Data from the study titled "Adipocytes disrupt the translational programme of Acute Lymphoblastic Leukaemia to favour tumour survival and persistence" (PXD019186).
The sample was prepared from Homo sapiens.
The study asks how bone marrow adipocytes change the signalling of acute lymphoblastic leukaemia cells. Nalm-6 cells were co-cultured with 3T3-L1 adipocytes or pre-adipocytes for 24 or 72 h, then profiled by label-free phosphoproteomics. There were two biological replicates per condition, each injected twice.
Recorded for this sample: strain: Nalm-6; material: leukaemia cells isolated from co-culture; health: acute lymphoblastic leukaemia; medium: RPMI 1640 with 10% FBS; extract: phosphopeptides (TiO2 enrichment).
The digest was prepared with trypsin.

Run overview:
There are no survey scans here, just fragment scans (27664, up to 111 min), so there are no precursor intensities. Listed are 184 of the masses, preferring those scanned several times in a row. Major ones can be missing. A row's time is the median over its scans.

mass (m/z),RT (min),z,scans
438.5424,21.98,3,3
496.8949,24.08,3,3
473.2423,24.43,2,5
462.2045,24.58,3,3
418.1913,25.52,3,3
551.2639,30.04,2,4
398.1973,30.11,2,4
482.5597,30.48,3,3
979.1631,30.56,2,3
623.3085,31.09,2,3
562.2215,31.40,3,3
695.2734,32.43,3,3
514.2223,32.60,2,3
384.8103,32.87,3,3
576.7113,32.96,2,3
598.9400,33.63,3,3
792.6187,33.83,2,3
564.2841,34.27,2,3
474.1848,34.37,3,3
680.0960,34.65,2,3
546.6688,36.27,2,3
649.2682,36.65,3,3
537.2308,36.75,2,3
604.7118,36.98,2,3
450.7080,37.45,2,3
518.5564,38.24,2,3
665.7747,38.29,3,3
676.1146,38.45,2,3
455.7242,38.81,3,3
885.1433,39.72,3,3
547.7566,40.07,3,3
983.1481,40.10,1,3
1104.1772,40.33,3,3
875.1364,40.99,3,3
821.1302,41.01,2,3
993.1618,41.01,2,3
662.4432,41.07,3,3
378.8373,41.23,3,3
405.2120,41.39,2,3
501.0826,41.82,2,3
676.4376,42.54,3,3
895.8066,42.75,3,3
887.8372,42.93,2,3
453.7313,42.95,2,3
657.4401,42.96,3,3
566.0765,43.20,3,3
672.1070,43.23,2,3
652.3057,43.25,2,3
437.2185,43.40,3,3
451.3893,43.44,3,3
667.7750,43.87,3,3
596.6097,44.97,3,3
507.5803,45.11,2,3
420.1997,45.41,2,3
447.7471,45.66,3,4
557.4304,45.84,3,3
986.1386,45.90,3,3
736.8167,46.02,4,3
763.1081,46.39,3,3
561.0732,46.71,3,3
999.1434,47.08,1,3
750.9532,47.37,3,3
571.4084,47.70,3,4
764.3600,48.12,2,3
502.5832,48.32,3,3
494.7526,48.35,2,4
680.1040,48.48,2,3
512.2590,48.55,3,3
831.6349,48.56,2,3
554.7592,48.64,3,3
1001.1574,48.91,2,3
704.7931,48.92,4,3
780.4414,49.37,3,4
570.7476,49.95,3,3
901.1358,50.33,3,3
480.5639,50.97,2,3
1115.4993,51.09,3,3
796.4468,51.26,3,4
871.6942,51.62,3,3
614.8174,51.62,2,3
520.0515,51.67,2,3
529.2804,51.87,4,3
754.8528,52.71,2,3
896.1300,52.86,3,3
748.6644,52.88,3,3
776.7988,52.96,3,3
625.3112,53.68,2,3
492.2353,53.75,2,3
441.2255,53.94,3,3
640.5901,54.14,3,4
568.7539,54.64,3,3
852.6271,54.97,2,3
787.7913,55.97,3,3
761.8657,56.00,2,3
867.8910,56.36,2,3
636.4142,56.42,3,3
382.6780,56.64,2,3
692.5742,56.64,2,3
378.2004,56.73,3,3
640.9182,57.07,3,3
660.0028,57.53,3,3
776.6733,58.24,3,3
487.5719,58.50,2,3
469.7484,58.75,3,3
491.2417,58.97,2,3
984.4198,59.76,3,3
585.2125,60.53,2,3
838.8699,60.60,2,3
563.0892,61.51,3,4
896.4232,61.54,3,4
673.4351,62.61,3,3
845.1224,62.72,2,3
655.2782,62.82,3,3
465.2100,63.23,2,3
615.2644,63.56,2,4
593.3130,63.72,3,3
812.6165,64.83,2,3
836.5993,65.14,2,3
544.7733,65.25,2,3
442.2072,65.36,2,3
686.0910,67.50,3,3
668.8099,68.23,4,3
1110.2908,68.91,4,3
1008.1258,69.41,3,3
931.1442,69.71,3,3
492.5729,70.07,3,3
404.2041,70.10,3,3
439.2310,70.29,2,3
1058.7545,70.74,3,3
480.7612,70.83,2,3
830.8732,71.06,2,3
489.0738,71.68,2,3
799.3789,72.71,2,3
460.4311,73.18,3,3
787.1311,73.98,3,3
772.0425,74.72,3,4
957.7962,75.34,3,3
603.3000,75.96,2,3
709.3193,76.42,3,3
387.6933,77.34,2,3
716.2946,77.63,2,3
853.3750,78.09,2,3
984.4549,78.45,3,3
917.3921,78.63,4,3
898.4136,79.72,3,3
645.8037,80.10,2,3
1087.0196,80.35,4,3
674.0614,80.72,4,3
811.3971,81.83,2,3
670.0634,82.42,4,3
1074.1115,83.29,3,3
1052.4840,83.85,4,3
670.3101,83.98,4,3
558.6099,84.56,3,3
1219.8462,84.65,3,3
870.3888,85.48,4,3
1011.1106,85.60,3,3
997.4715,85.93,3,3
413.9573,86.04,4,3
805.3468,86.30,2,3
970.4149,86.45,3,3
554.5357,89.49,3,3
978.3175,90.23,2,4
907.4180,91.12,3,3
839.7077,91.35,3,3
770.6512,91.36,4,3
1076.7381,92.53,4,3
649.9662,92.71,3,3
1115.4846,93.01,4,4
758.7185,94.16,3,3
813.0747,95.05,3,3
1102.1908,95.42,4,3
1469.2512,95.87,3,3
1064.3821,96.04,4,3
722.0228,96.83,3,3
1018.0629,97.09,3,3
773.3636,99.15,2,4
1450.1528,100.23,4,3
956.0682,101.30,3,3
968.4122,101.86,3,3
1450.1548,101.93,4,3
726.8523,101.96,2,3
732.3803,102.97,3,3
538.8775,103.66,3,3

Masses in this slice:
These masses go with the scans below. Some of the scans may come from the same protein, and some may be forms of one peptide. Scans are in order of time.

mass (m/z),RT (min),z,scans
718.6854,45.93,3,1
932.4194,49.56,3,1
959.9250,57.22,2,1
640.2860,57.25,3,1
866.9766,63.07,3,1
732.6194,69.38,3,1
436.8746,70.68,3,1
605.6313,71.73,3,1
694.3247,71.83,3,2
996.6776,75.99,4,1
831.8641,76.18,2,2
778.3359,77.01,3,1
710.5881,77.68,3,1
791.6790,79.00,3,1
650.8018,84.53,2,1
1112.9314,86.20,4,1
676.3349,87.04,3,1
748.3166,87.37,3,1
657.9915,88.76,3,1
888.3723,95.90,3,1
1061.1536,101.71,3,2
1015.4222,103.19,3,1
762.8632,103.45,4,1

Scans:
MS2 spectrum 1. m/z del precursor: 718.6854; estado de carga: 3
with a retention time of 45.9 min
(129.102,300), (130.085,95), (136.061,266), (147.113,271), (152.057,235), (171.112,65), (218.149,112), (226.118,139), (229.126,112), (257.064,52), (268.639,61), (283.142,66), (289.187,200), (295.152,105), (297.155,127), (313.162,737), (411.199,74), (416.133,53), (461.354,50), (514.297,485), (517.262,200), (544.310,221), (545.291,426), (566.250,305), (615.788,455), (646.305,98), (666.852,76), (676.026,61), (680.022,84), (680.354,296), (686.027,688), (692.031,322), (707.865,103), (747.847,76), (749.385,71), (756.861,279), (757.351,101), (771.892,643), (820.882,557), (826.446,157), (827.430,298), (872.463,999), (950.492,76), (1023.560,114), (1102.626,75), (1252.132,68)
Peptide: RSS[+79.9663]PSARPPDVPGQQPQAAK
Est. probability: 85%
Not ruled out: RS[+79.9663]SPSARPPDVPGQQPQAAK 10%
Protein: E3 ubiquitin-protein ligase ZFP91 (ZFP91, Q96JP5)
Identified fragments, assuming the first: 129.102 [y1-H2O], 130.085 [y1-NH3], 147.113 [y1], 218.149 [y2], 226.118 [internal QP], 283.142 [internal PGQ], 289.187 [y3], 297.155 [internal PQA], 313.162 [b3-H3PO4], 411.199 [internal PGQQ], 514.297 [y5], 517.262 [b10-H3PO4++], 566.250 [b10++], 615.788 [b11++], 666.852 [y13++], 686.027 [p-H3PO4+++], 707.865 [b14-H3PO4++], 747.847 [b14-H2O++], 756.861 [b14++], 771.892 [b15-H3PO4++], 820.882 [b15++], 827.430 [y8], 872.463 [y17++], 950.492 [y19-H3PO4++], 1023.560 [y10]

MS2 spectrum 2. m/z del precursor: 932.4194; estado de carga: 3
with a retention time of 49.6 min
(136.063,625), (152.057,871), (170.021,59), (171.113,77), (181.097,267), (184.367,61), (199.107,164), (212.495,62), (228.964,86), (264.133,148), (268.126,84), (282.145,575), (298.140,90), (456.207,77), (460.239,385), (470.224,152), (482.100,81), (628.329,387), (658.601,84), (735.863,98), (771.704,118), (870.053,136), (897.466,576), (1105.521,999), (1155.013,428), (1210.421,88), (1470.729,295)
Peptide: TSPTTPEASATNS[+79.9663]PC[+57.0215]TSKPATPAPSEK
Est. probability: 40%
Not ruled out: TSPTTPEAS[+79.9663]ATNSPC[+57.0215]TSKPATPAPSEK 10%; TSPTTPEASAT[+79.9663]NSPC[+57.0215]TSKPATPAPSEK 5%; none of these 45%
Protein: Chromodomain-helicase-DNA-binding protein 3 (CHD3, Q12873), if the peptide is right
Identified fragments, assuming the first: 171.113 [internal PT-CO], 181.097 [internal PT-H2O], 199.107 [internal PT], 268.126 [b3-H2O], 298.140 [internal PEA], 456.207 [internal PEASA], 460.239 [y4], 470.224 [b5-H2O], 628.329 [y6], 735.863 [y14++], 897.466 [y9], 1105.521 [y22-H3PO4++], 1470.729 [y14]

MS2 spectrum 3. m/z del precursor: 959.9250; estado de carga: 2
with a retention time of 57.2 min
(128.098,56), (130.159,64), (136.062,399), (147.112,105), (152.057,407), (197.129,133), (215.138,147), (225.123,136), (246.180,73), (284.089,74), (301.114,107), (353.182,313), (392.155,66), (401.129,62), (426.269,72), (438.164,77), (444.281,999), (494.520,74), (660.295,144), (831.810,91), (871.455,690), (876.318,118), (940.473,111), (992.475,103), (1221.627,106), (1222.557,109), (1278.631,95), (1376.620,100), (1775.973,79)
Peptide: ELQGDGPPSS[+79.9663]PTNDPTVK
Est. probability: 85%
Not ruled out: none of these 15%
Protein: Chromodomain-helicase-DNA-binding protein 3 (CHD3, Q12873)
Identified fragments: 147.112 [y1], 215.138 [a2], 225.123 [b2-H2O], 246.180 [y2], 301.114 [internal QGD], 353.182 [b3-H2O], 426.269 [y4-H2O], 444.281 [y4], 660.295 [y12++], 871.455 [y8], 940.473 [y9-H3PO4], 1278.631 [y13-H3PO4], 1376.620 [y13]

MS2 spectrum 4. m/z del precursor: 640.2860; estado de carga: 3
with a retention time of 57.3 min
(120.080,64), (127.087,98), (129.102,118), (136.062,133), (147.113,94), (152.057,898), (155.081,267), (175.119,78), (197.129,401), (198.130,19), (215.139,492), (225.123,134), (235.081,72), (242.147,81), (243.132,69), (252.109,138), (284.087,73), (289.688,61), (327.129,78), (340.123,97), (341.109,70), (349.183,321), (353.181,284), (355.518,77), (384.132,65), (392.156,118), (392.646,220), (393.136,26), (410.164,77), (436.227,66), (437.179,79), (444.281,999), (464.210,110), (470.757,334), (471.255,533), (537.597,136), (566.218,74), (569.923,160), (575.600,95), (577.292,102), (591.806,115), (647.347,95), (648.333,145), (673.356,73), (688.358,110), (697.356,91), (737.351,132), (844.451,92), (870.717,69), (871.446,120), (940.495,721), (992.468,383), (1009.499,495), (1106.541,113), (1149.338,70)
Same neutral mass as scan 3, in a different charge state and at about the same time. Shared peaks include scan 3's y1, y4 and y8.
Peptide: ELQGDGPPSS[+79.9663]PTNDPTVK
Est. probability: 60%
Not ruled out: ELQGDGPPS[+79.9663]SPTNDPTVK 30%
Protein: Chromodomain-helicase-DNA-binding protein 3 (CHD3, Q12873)
Identified fragments, assuming the first: 129.102 [y1-H2O], 147.113 [y1], 215.139 [a2], 225.123 [b2-H2O], 243.132 [b2], 327.129 [internal NDP], 353.181 [b3-H2O], 436.227 [y8++], 444.281 [y4], 673.356 [y6], 871.446 [y8]

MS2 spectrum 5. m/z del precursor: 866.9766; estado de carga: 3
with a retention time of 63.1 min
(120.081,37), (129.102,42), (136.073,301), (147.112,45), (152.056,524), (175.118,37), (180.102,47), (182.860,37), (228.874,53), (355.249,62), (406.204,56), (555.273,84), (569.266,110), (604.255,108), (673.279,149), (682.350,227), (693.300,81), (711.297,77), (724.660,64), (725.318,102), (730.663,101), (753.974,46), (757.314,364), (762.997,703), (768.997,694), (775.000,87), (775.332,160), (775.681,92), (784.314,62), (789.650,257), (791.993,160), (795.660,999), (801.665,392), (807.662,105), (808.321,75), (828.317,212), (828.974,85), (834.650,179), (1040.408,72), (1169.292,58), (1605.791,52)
Peptide: DGYGGSRDS[+79.9663]YSS[+79.9663]S[+79.9663]RSDLYSSGR
Est. probability: 35%
Not ruled out: DGYGGSRDS[+79.9663]Y[+79.9663]SSSRS[+79.9663]DLYSSGR 10%; DGYGGSRDS[+79.9663]YS[+79.9663]SS[+79.9663]RSDLYSSGR 10%; DGYGGSRDS[+79.9663]YSSS[+79.9663]RS[+79.9663]DLYSSGR 5%; none of these 40%
Protein: RNA-binding motif protein, X chromosome (RBMX, P38159), if the peptide is right
Identified fragments, assuming the first: 136.073 [Imm-Y], 175.118 [y1], 406.204 [y4], 555.273 [y10-H3PO4++], 569.266 [y5], 604.255 [y10++], 682.350 [y6], 693.300 [b7], 808.321 [b8], 1040.408 [b10-H3PO4]

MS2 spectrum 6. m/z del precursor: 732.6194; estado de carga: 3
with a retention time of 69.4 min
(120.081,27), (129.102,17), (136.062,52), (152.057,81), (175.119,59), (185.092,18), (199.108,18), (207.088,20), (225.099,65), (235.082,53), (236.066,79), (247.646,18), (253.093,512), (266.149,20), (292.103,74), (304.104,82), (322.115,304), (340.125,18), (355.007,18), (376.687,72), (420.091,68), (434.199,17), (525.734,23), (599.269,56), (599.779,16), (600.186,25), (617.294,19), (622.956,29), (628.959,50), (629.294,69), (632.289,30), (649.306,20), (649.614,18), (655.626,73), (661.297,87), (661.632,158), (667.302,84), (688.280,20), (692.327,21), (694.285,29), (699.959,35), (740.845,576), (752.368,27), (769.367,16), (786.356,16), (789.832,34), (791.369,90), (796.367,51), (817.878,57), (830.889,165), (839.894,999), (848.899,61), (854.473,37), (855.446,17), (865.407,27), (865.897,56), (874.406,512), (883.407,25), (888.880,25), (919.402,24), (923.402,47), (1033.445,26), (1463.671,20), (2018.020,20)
Peptide: DHS[+79.9663]PTPSVFNS[+79.9663]DEERYR
Est. probability: 99%
Protein: Pre-mRNA 3'-end-processing factor FIP1 (FIP1L1, Q6UN15)
Identified fragments: 120.081 [Imm-F], 175.119 [y1], 185.092 [internal PS], 199.108 [internal PT], 225.099 [a2], 235.082 [b2-H2O], 247.646 [y3++], 253.093 [b2], 322.115 [b3-H3PO4], 376.687 [y5++], 420.091 [b3], 434.199 [y6++], 525.734 [y8-H3PO4++], 599.269 [y9-H3PO4++], 600.186 [b5-H2O], 699.959 [p-H3PO4+++], 740.845 [y12-H3PO4++], 752.368 [y5], 789.832 [y12++], 791.369 [y13-H3PO4++], 839.894 [y14-H3PO4++], 888.880 [y14++]

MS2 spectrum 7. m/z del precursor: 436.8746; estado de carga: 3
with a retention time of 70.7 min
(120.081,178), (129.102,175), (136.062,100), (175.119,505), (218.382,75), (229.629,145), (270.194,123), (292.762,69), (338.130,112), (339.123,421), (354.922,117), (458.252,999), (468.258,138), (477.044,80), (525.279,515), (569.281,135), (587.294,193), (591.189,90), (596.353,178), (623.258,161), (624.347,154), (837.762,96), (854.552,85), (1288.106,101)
Peptide: RLS[+79.9663]EGVEPWR
Est. probability: 99%
Protein: Histone acetyltransferase KAT6A (KAT6A, Q92794)
Identified fragments: 175.119 [y1], 229.629 [y3++], 270.194 [b2], 458.252 [y3], 468.258 [b4-H3PO4], 525.279 [b5-H3PO4], 569.281 [y4-H2O], 587.294 [y4], 623.258 [b5], 624.347 [b6-H3PO4]

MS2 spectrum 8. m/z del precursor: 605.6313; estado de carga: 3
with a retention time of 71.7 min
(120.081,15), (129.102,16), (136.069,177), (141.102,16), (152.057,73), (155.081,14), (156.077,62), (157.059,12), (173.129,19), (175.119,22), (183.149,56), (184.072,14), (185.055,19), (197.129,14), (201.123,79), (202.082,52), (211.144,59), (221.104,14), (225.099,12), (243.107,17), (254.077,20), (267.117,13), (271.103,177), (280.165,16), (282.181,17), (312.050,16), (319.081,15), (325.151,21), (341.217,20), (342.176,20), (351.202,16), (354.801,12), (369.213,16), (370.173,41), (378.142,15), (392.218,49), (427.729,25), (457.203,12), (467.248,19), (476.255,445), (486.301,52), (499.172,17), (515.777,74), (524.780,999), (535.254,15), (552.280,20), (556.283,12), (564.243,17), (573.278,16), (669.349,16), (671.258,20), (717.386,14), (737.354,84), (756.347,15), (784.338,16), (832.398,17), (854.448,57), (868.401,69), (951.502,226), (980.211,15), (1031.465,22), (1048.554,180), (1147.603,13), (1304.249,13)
Peptide: SNS[+79.9663]VSLVPPGSSHTLPR
Est. probability: 75%
Not ruled out: SNSVS[+79.9663]LVPPGSSHTLPR 20%
Protein: Rapamycin-insensitive companion of mTOR (RICTOR, Q6R327)
Identified fragments, assuming the first: 155.081 [internal PG], 173.129 [internal SL-CO], 175.119 [y1], 183.149 [internal LP-CO], 184.072 [b2-H2O], 185.055 [b2-NH3], 197.129 [internal VP], 201.123 [internal SL], 202.082 [b2], 211.144 [internal LP], 225.099 [internal SH], 271.103 [b3-H3PO4], 351.202 [internal VPPG], 370.173 [b4-H3PO4], 427.729 [y8++], 457.203 [b5-H3PO4], 467.248 [y9-H2O++], 476.255 [y9++], 486.301 [y4], 515.777 [y10-H2O++], 524.780 [y10++], 854.448 [y8], 951.502 [y9], 1048.554 [y10]

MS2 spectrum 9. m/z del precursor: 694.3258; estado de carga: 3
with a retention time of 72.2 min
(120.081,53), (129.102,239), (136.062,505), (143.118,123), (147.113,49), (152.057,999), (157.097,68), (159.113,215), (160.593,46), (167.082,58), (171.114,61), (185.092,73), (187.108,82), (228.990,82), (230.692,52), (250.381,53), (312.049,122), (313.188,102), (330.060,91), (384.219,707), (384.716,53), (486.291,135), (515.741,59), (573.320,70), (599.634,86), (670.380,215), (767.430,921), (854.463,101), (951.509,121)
Peptide: VSPSKS[+79.9663]PSLS[+79.9663]PSPPSPLEK
Est. probability: 35%
Not ruled out: VSPS[+79.9663]KSPSLS[+79.9663]PSPPSPLEK 10%; VS[+79.9663]PSKSPSLS[+79.9663]PSPPSPLEK 10%; VSPSKSPS[+79.9663]LS[+79.9663]PSPPSPLEK 5%; none of these 40%
Protein: Microtubule-associated protein 1B (MAP1B, P46821), if the peptide is right
Identified fragments, assuming the first: 129.102 [y1-H2O], 147.113 [y1], 157.097 [internal SP-CO], 159.113 [a2], 167.082 [internal SP-H2O], 185.092 [internal SP], 187.108 [b2], 313.188 [internal PSK], 384.219 [y7++], 486.291 [y4], 573.320 [y5], 670.380 [y6], 767.430 [y7], 854.463 [y8], 951.509 [y9]

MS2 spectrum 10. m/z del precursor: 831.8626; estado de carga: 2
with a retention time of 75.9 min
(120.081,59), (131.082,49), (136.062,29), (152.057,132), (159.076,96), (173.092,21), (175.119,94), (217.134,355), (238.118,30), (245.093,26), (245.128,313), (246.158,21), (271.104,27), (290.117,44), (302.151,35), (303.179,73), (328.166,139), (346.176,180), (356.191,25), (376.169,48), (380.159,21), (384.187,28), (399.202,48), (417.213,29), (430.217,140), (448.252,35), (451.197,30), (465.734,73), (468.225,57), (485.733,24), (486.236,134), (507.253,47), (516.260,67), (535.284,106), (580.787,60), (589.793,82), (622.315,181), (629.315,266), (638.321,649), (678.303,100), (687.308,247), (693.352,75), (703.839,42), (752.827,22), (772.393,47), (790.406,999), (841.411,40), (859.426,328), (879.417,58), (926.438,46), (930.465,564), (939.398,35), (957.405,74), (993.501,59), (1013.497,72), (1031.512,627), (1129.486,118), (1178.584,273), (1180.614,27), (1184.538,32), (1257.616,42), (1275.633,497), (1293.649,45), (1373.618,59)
Peptide: SAMPFTAS[+79.9663]PASSTTAR
Est. probability: 99%
Protein: PDZ and LIM domain protein 1 (PDLIM1, O00151)
Identified fragments: 120.081 [Imm-F], 131.082 [a2], 159.076 [b2], 173.092 [internal TA], 175.119 [y1], 217.134 [internal PF-CO], 245.128 [internal PF], 246.158 [y2], 290.117 [b3], 328.166 [internal PFT-H2O], 346.176 [internal PFT], 376.169 [internal MPF], 417.213 [internal PFTA], 430.217 [y9-H3PO4++], 448.252 [y4], 465.734 [y10-H3PO4++], 516.260 [y11-H3PO4++], 535.284 [y5], 589.793 [y12-H3PO4++], 622.315 [y6], 638.321 [y13-H3PO4++], 678.303 [y13-H2O++], 687.308 [y13++], 693.352 [y7], 703.839 [y14-H3PO4++], 752.827 [y14++], 772.393 [y8-H2O], 790.406 [y8], 859.426 [y9-H3PO4], 930.465 [y10-H3PO4], 939.398 [y9-H2O], 957.405 [y9], 1031.512 [y11-H3PO4], 1129.486 [y11], 1178.584 [y12-H3PO4], 1275.633 [y13-H3PO4], 1373.618 [y13]

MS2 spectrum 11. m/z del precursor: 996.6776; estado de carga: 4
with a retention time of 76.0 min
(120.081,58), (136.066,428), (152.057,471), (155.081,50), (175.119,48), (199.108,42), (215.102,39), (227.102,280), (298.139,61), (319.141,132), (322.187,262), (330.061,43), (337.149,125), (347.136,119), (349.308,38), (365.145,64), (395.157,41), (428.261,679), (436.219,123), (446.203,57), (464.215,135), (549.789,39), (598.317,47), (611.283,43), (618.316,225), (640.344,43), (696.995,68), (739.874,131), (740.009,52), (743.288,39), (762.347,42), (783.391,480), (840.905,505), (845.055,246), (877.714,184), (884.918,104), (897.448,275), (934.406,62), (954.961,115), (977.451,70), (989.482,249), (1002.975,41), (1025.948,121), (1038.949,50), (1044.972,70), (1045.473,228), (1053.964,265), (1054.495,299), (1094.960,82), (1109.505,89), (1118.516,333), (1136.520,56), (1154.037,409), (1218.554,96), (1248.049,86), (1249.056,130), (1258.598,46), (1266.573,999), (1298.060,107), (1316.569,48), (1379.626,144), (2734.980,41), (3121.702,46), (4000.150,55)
Peptide: GGSYVFQSDEGPEPEAEES[+79.9663]DLDSGSVHSASGRPDGPVR
Est. probability: 90%
Protein: Chromodomain-helicase-DNA-binding protein 3 (CHD3, Q12873)
Identified fragments: 120.081 [Imm-F], 155.081 [internal GP], 175.119 [y1], 199.108 [internal PE-CO], 227.102 [internal PE], 298.139 [internal PEA], 337.149 [a4], 347.136 [b4-H2O], 365.145 [b4], 428.261 [y4], 436.219 [a5], 446.203 [b5-H2O], 464.215 [b5], 549.789 [y11++], 611.283 [b6], 618.316 [y12++], 640.344 [y6], 739.874 [y15++], 783.391 [y16++], 840.905 [y17++], 877.714 [y25+++], 897.448 [y18++], 954.961 [y19++], 989.482 [y20-H3PO4++], 1118.516 [y22-H3PO4++], 1154.037 [y23-H3PO4++], 1218.554 [y24-H3PO4++]

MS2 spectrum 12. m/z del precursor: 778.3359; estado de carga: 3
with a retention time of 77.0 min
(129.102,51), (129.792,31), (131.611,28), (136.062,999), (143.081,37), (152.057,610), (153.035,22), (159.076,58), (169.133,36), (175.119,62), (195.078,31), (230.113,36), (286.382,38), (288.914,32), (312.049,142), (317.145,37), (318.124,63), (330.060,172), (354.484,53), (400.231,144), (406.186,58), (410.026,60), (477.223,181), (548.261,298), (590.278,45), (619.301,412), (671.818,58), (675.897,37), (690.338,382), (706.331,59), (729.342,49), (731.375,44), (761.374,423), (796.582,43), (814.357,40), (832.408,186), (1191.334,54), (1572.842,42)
Peptide: SAASSSVSFS[+79.9663]PGGGGGGAAAAAAAAC[+57.0215]R
Est. probability: 95%
Protein: Myb/SANT-like DNA-binding domain-containing protein 2 (MSANTD2, Q6P1R3)
Identified fragments: 143.081 [internal AA], 159.076 [b2], 175.119 [y1], 230.113 [b3], 317.145 [b4], 318.124 [y2-NH3], 406.186 [y3], 477.223 [y4], 548.261 [y5], 590.278 [b7], 619.301 [y6], 671.818 [y17++], 690.338 [y7], 706.331 [y18-H3PO4++], 761.374 [y8], 832.408 [y9]

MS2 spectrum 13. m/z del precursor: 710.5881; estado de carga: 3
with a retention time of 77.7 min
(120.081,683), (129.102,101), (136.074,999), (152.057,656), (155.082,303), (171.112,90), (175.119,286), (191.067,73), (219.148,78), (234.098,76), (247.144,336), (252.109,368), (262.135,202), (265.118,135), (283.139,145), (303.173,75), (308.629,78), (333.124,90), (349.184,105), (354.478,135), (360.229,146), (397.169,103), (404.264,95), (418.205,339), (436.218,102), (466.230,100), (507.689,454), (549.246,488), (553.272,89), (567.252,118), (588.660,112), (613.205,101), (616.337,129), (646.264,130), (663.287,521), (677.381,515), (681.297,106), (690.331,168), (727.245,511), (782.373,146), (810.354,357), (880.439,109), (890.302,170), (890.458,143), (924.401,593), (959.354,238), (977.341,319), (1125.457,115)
Peptide: GGHMDDGGYSMNFNMS[+79.9663]SSR
Est. probability: 80%
Not ruled out: GGHMDDGGYSMNFNMSS[+79.9663]SR 10%; GGHMDDGGYSMNFNMSSS[+79.9663]R 5%
Protein: RNA-binding motif protein, X chromosome (RBMX, P38159) (or a close relative)
Identified fragments, assuming the first: 120.081 [Imm-F], 136.074 [Imm-Y], 175.119 [y1], 234.098 [b3-H2O], 252.109 [b3], 333.124 [internal SMN], 349.184 [y3], 418.205 [y4-H3PO4], 549.246 [y5-H3PO4], 613.205 [b6], 663.287 [y6-H3PO4], 727.245 [b8], 810.354 [y7-H3PO4], 890.302 [b9], 924.401 [y8-H3PO4], 977.341 [b10]

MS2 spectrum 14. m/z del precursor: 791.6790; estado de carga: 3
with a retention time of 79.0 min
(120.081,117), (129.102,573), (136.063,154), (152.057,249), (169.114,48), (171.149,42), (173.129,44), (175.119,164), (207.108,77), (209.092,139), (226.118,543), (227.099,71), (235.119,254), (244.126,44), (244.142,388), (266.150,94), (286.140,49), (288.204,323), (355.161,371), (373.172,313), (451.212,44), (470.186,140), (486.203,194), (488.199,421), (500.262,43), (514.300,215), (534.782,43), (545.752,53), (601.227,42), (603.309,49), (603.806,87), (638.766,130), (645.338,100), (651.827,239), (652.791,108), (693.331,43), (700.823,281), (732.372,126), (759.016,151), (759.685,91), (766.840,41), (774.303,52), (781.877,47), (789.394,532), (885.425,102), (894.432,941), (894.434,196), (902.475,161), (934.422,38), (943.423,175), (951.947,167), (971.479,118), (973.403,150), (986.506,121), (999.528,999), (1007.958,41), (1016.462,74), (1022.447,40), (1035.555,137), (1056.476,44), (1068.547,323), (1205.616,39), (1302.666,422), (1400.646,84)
Peptide: DKEDPQEMPHS[+79.9663]PLGSMPEIR
Est. probability: 99%
Protein: Sp110 nuclear body protein (SP110, Q9HB58)
Identified fragments: 175.119 [y1], 226.118 [b2-H2O], 235.119 [internal PH], 244.126 [b2], 288.204 [y2], 355.161 [b3-H2O], 373.172 [b3], 470.186 [b4-H2O], 486.203 [internal PQEM], 488.199 [b4], 514.300 [y4], 534.782 [y10-H3PO4++], 603.309 [y11-H3PO4++], 638.766 [b11-H3PO4++], 645.338 [y5], 700.823 [y12++], 732.372 [y6], 759.016 [p-H3PO4+++], 781.877 [y14-H3PO4++], 789.394 [y7], 894.432 [y16-H3PO4++], 902.475 [y8], 934.422 [y16-H2O++], 943.423 [y16++], 951.947 [y17-H3PO4++], 973.403 [b8], 999.528 [y9], 1016.462 [y18-H3PO4++], 1068.547 [y10-H3PO4], 1205.616 [y11-H3PO4], 1302.666 [y12-H3PO4], 1400.646 [y12]

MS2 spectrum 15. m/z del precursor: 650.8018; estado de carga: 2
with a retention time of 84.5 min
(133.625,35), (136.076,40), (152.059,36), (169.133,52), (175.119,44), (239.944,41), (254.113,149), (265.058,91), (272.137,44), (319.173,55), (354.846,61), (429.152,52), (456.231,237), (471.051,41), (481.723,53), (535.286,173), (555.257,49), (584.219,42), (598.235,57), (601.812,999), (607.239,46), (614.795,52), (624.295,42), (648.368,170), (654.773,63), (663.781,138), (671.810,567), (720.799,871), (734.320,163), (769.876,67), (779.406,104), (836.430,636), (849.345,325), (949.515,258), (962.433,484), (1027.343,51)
Peptide: S[+79.9663]PSLGMLSTATR
Est. probability: 95%
Protein: Genetic suppressor element 1 (GSE1, Q14687)
Identified fragments: 175.119 [y1], 254.113 [b3-H3PO4], 265.058 [b2], 535.286 [y5], 555.257 [b6-H3PO4], 601.812 [p-H3PO4++], 648.368 [y6], 779.406 [y7], 836.430 [y8], 949.515 [y9]

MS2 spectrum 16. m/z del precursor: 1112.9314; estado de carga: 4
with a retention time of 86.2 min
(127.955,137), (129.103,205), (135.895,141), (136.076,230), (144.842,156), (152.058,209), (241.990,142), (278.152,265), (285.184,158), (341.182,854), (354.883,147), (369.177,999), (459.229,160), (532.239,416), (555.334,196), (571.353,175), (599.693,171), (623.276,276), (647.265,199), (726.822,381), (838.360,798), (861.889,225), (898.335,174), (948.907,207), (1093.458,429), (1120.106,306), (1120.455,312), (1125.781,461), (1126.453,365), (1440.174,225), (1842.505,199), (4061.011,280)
Peptide: [-17.0265]-QSGLYDSQNPPTVNNC[+57.0215]AQDRES[+79.9663]PDGS[+79.9663]YTEEQSQESEMK
Est. probability: 10%
Not ruled out: [-17.0265]-QSGLYDS[+79.9663]QNPPTVNNC[+57.0215]AQDRES[+79.9663]PDGSYTEEQSQESEMK 10%; [-17.0265]-QSGLYDSQNPPTVNNC[+57.0215]AQDRES[+79.9663]PDGSY[+79.9663]TEEQSQESEMK 10%; [-17.0265]-QSGLYDSQNPPTVNNC[+57.0215]AQDRES[+79.9663]PDGSYT[+79.9663]EEQSQESEMK 5%; none of these 65%
Protein: Formin-binding protein 1 (FNBP1, Q96RU3), if the peptide is right
Identified fragments, assuming the first: 129.103 [y1-H2O], 136.076 [Imm-Y], 278.152 [y2], 341.182 [a4], 369.177 [b4], 532.239 [b5], 623.276 [y5], 647.265 [b6], 838.360 [y7]

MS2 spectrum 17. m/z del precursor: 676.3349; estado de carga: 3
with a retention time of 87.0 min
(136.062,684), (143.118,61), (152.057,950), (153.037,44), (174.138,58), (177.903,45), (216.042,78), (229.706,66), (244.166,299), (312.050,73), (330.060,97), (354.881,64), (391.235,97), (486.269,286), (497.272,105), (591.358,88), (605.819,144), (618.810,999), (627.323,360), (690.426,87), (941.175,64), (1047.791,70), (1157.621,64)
Peptide: ERVTPPEGY[+79.9663]EVVTVFPK
Est. probability: 90%
Protein: PDZ and LIM domain protein 1 (PDLIM1, O00151)
Identified fragments: 216.042 [Imm-Y(ph)], 244.166 [y2], 391.235 [y3], 486.269 [b4], 591.358 [y5], 690.426 [y6]

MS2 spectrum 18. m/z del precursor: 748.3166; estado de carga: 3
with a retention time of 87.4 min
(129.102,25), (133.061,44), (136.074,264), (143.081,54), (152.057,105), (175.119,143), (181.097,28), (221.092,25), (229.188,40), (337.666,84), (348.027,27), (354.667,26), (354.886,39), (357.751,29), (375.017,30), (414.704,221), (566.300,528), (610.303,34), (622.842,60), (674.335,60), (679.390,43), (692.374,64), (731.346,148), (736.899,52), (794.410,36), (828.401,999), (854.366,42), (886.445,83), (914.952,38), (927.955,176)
Peptide: AENNS[+79.9663]EVGASGYGVPGPTWDR
Est. probability: 60%
Not ruled out: AENNSEVGAS[+79.9663]GYGVPGPTWDR 15%; AENNSEVGASGY[+79.9663]GVPGPTWDR 15%
Protein: ATP-dependent RNA helicase A (DHX9, Q08211)
Identified fragments, assuming the first: 136.074 [Imm-Y], 175.119 [y1], 221.092 [internal GY], 337.666 [y5++], 414.704 [y7++], 731.346 [y6], 828.401 [y7], 854.366 [b9-H3PO4]

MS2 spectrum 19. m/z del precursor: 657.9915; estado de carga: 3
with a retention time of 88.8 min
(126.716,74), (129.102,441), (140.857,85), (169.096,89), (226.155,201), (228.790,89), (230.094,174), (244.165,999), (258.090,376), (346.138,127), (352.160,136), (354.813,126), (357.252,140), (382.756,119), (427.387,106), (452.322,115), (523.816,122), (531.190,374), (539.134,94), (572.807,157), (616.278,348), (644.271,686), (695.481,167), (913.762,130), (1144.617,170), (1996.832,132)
Peptide: [+42.0106]-AAPC[+57.0215]GSELPANS[+79.9663]PLKIPK
Est. probability: 90%
Protein: Myb/SANT-like DNA-binding domain-containing protein 2 (MSANTD2, Q6P1R3)
Identified fragments: 129.102 [y1-H2O], 226.155 [y2-H2O], 244.165 [y2], 357.252 [y3], 382.756 [y7-H3PO4++], 452.322 [internal PLKI], 523.816 [y10-H3PO4++], 531.190 [internal PC[+57.0215]GSE], 572.807 [y10++], 644.271 [internal PC[+57.0215]GSEL], 695.481 [y6], 1144.617 [y10]

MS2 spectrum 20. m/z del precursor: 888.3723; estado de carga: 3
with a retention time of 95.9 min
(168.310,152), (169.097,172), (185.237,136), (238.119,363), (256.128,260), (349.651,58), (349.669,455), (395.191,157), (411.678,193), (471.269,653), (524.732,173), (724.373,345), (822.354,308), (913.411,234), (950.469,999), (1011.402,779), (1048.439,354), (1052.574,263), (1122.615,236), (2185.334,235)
Peptide: SRSAMDS[+79.9663]PVPASMFAPEPSS[+79.9663]PGAAR
Est. probability: 35%
Not ruled out: S[+79.9663]RSAMDSPVPASMFAPEPSS[+79.9663]PGAAR 5%; SRS[+79.9663]AMDSPVPASMFAPEPSS[+79.9663]PGAAR 5%; SRSAMDS[+79.9663]PVPASMFAPEPS[+79.9663]SPGAAR 5%; none of these 50%
Protein: GTP-binding protein 1 (GTPBP1, O00178), if the peptide is right
Identified fragments, assuming the first: 169.097 [internal PA], 238.119 [internal PAS-H2O], 256.128 [internal PAS], 395.191 [internal APEP], 411.678 [y8++], 471.269 [y5], 524.732 [y10++], 724.373 [y8-H3PO4], 822.354 [y8], 913.411 [b9-H3PO4], 950.469 [y10-H3PO4], 1011.402 [b9], 1048.439 [y10]

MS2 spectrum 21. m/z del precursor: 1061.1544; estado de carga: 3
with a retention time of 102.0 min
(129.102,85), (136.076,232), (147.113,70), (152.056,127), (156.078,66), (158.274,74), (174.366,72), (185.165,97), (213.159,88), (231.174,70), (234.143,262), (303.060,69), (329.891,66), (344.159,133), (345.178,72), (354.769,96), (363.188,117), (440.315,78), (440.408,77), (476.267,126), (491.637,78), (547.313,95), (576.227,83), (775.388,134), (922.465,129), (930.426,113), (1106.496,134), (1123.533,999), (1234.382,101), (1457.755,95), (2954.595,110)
Peptide: VITNQYNNPAGLYS[+79.9663]SENISNFNNALESK
Est. probability: 40%
Not ruled out: VITNQYNNPAGLYSS[+79.9663]ENISNFNNALESK 40%; VITNQYNNPAGLY[+79.9663]SSENISNFNNALESK 5%; none of these 15%
Protein: PDZ and LIM domain protein 1 (PDLIM1, O00151)
Identified fragments, assuming the first: 129.102 [y1-H2O], 136.076 [Imm-Y], 147.113 [y1], 185.165 [a2], 213.159 [b2], 234.143 [y2], 345.178 [y3-H2O], 363.188 [y3], 476.267 [y4], 547.313 [y5], 775.388 [y7], 922.465 [y8], 930.426 [b8-NH3], 1106.496 [y10-NH3], 1123.533 [y10]

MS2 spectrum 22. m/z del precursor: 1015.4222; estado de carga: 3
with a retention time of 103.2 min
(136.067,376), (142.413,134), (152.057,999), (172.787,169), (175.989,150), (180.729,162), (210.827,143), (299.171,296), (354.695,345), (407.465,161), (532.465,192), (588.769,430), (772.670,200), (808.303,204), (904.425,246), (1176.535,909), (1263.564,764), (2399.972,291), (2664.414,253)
Peptide: GIQYIDLS[+79.9663]S[+79.9663]DSEDVVSPNC[+57.0215]SNTVQEK
Est. probability: 15%
Not ruled out: GIQYIDLS[+79.9663]SDS[+79.9663]EDVVSPNC[+57.0215]SNTVQEK 15%; GIQYIDLSS[+79.9663]DS[+79.9663]EDVVSPNC[+57.0215]SNTVQEK 10%; GIQY[+79.9663]IDLS[+79.9663]SDSEDVVSPNC[+57.0215]SNTVQEK 10%; none of these 50%
Protein: SWI/SNF-related matrix-associated actin-dependent regulator of chromatin subfamily A containing DEAD/H box 1 (SMARCAD1, Q9H4L7), if the peptide is right
Identified fragments, assuming the first: 299.171 [b3], 588.769 [y10++], 1176.535 [y10], 1263.564 [y11]

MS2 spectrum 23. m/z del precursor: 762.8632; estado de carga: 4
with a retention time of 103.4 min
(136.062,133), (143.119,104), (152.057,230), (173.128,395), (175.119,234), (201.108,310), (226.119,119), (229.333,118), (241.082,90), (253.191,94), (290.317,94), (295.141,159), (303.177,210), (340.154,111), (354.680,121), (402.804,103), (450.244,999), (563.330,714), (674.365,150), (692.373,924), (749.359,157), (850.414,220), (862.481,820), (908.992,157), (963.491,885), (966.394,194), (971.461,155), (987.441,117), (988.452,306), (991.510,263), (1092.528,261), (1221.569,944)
Peptide: S[+79.9663]LSSSPQAQPPRPAELSDEEVAELFQR
Est. probability: 40%
Not ruled out: SLSSS[+79.9663]PQAQPPRPAELSDEEVAELFQR 30%; SLS[+79.9663]SSPQAQPPRPAELSDEEVAELFQR 10%; SLSS[+79.9663]SPQAQPPRPAELSDEEVAELFQR 10%
Protein: GRIP1-associated protein 1 (GRIPAP1, Q4V328)
Identified fragments, assuming the first: 175.119 [y1], 226.119 [internal PQ], 303.177 [y2], 450.244 [y3], 563.330 [y4], 674.365 [y5-H2O], 692.373 [y5], 862.481 [y7], 966.394 [b9], 991.510 [y8]

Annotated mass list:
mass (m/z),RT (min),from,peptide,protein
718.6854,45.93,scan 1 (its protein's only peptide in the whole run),RSS[+79.9663]PSARPPDVPGQQPQAAK (site uncertain),ZFP91 (rests on one peptide)
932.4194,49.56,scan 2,TSPTTPEASATNS[+79.9663]PC[+57.0215]TSKPATPAPSEK (only a guess),"CHD3, if the peptide is right"
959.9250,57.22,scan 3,ELQGDGPPSS[+79.9663]PTNDPTVK,CHD3
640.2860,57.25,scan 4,ELQGDGPPSS[+79.9663]PTNDPTVK (site uncertain),CHD3
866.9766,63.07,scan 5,DGYGGSRDS[+79.9663]YSS[+79.9663]S[+79.9663]RSDLYSSGR (only a guess),"RBMX, if the peptide is right"
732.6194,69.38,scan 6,DHS[+79.9663]PTPSVFNS[+79.9663]DEERYR,FIP1L1
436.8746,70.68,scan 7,RLS[+79.9663]EGVEPWR,KAT6A
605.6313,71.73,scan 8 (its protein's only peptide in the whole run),SNS[+79.9663]VSLVPPGSSHTLPR (site uncertain),RICTOR (rests on one peptide)
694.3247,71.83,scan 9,VSPSKS[+79.9663]PSLS[+79.9663]PSPPSPLEK (only a guess),"MAP1B, if the peptide is right"
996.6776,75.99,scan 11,GGSYVFQSDEGPEPEAEES[+79.9663]DLDSGSVHSASGRPDGPVR,CHD3
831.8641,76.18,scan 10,SAMPFTAS[+79.9663]PASSTTAR,PDLIM1
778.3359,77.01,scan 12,SAASSSVSFS[+79.9663]PGGGGGGAAAAAAAAC[+57.0215]R,MSANTD2
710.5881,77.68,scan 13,GGHMDDGGYSMNFNMS[+79.9663]SSR (site uncertain),RBMX (or a close relative)
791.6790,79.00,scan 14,DKEDPQEMPHS[+79.9663]PLGSMPEIR,SP110
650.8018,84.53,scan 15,S[+79.9663]PSLGMLSTATR,GSE1
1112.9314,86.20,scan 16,[-17.0265]-QSGLYDSQNPPTVNNC[+57.0215]AQDRES[+79.9663]PDGS[+79.9663]YTEEQSQESEMK (only a guess),"FNBP1, if the peptide is right"
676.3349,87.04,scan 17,ERVTPPEGY[+79.9663]EVVTVFPK,PDLIM1
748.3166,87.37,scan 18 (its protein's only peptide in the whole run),AENNS[+79.9663]EVGASGYGVPGPTWDR (site uncertain),DHX9 (rests on one peptide)
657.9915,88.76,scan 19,[+42.0106]-AAPC[+57.0215]GSELPANS[+79.9663]PLKIPK,MSANTD2
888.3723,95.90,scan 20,SRSAMDS[+79.9663]PVPASMFAPEPSS[+79.9663]PGAAR (only a guess),"GTPBP1, if the peptide is right"
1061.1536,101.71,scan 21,VITNQYNNPAGLYS[+79.9663]SENISNFNNALESK (site uncertain),PDLIM1
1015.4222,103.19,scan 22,GIQYIDLS[+79.9663]S[+79.9663]DSEDVVSPNC[+57.0215]SNTVQEK (only a guess),"SMARCAD1, if the peptide is right"
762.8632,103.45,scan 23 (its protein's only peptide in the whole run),S[+79.9663]LSSSPQAQPPRPAELSDEEVAELFQR (site uncertain),GRIPAP1 (rests on one peptide)

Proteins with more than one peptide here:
- Scans 3, 4 and 11: 2 peptides of Chromodomain-helicase-DNA-binding protein 3 (CHD3, Q12873). These scans cover residues 306-343 and 704-721 of its 2000 residues. Scan 2 may belong here too.
- Scans 10, 17 and 21: 3 peptides of PDZ and LIM domain protein 1 (PDLIM1, O00151). These scans cover residues 123-166 and 313-329 of its 329 residues.
- Scans 12 and 19: 2 peptides of Myb/SANT-like DNA-binding domain-containing protein 2 (MSANTD2, Q6P1R3). These scans cover residues 2-19 and 74-100 of its 559 residues.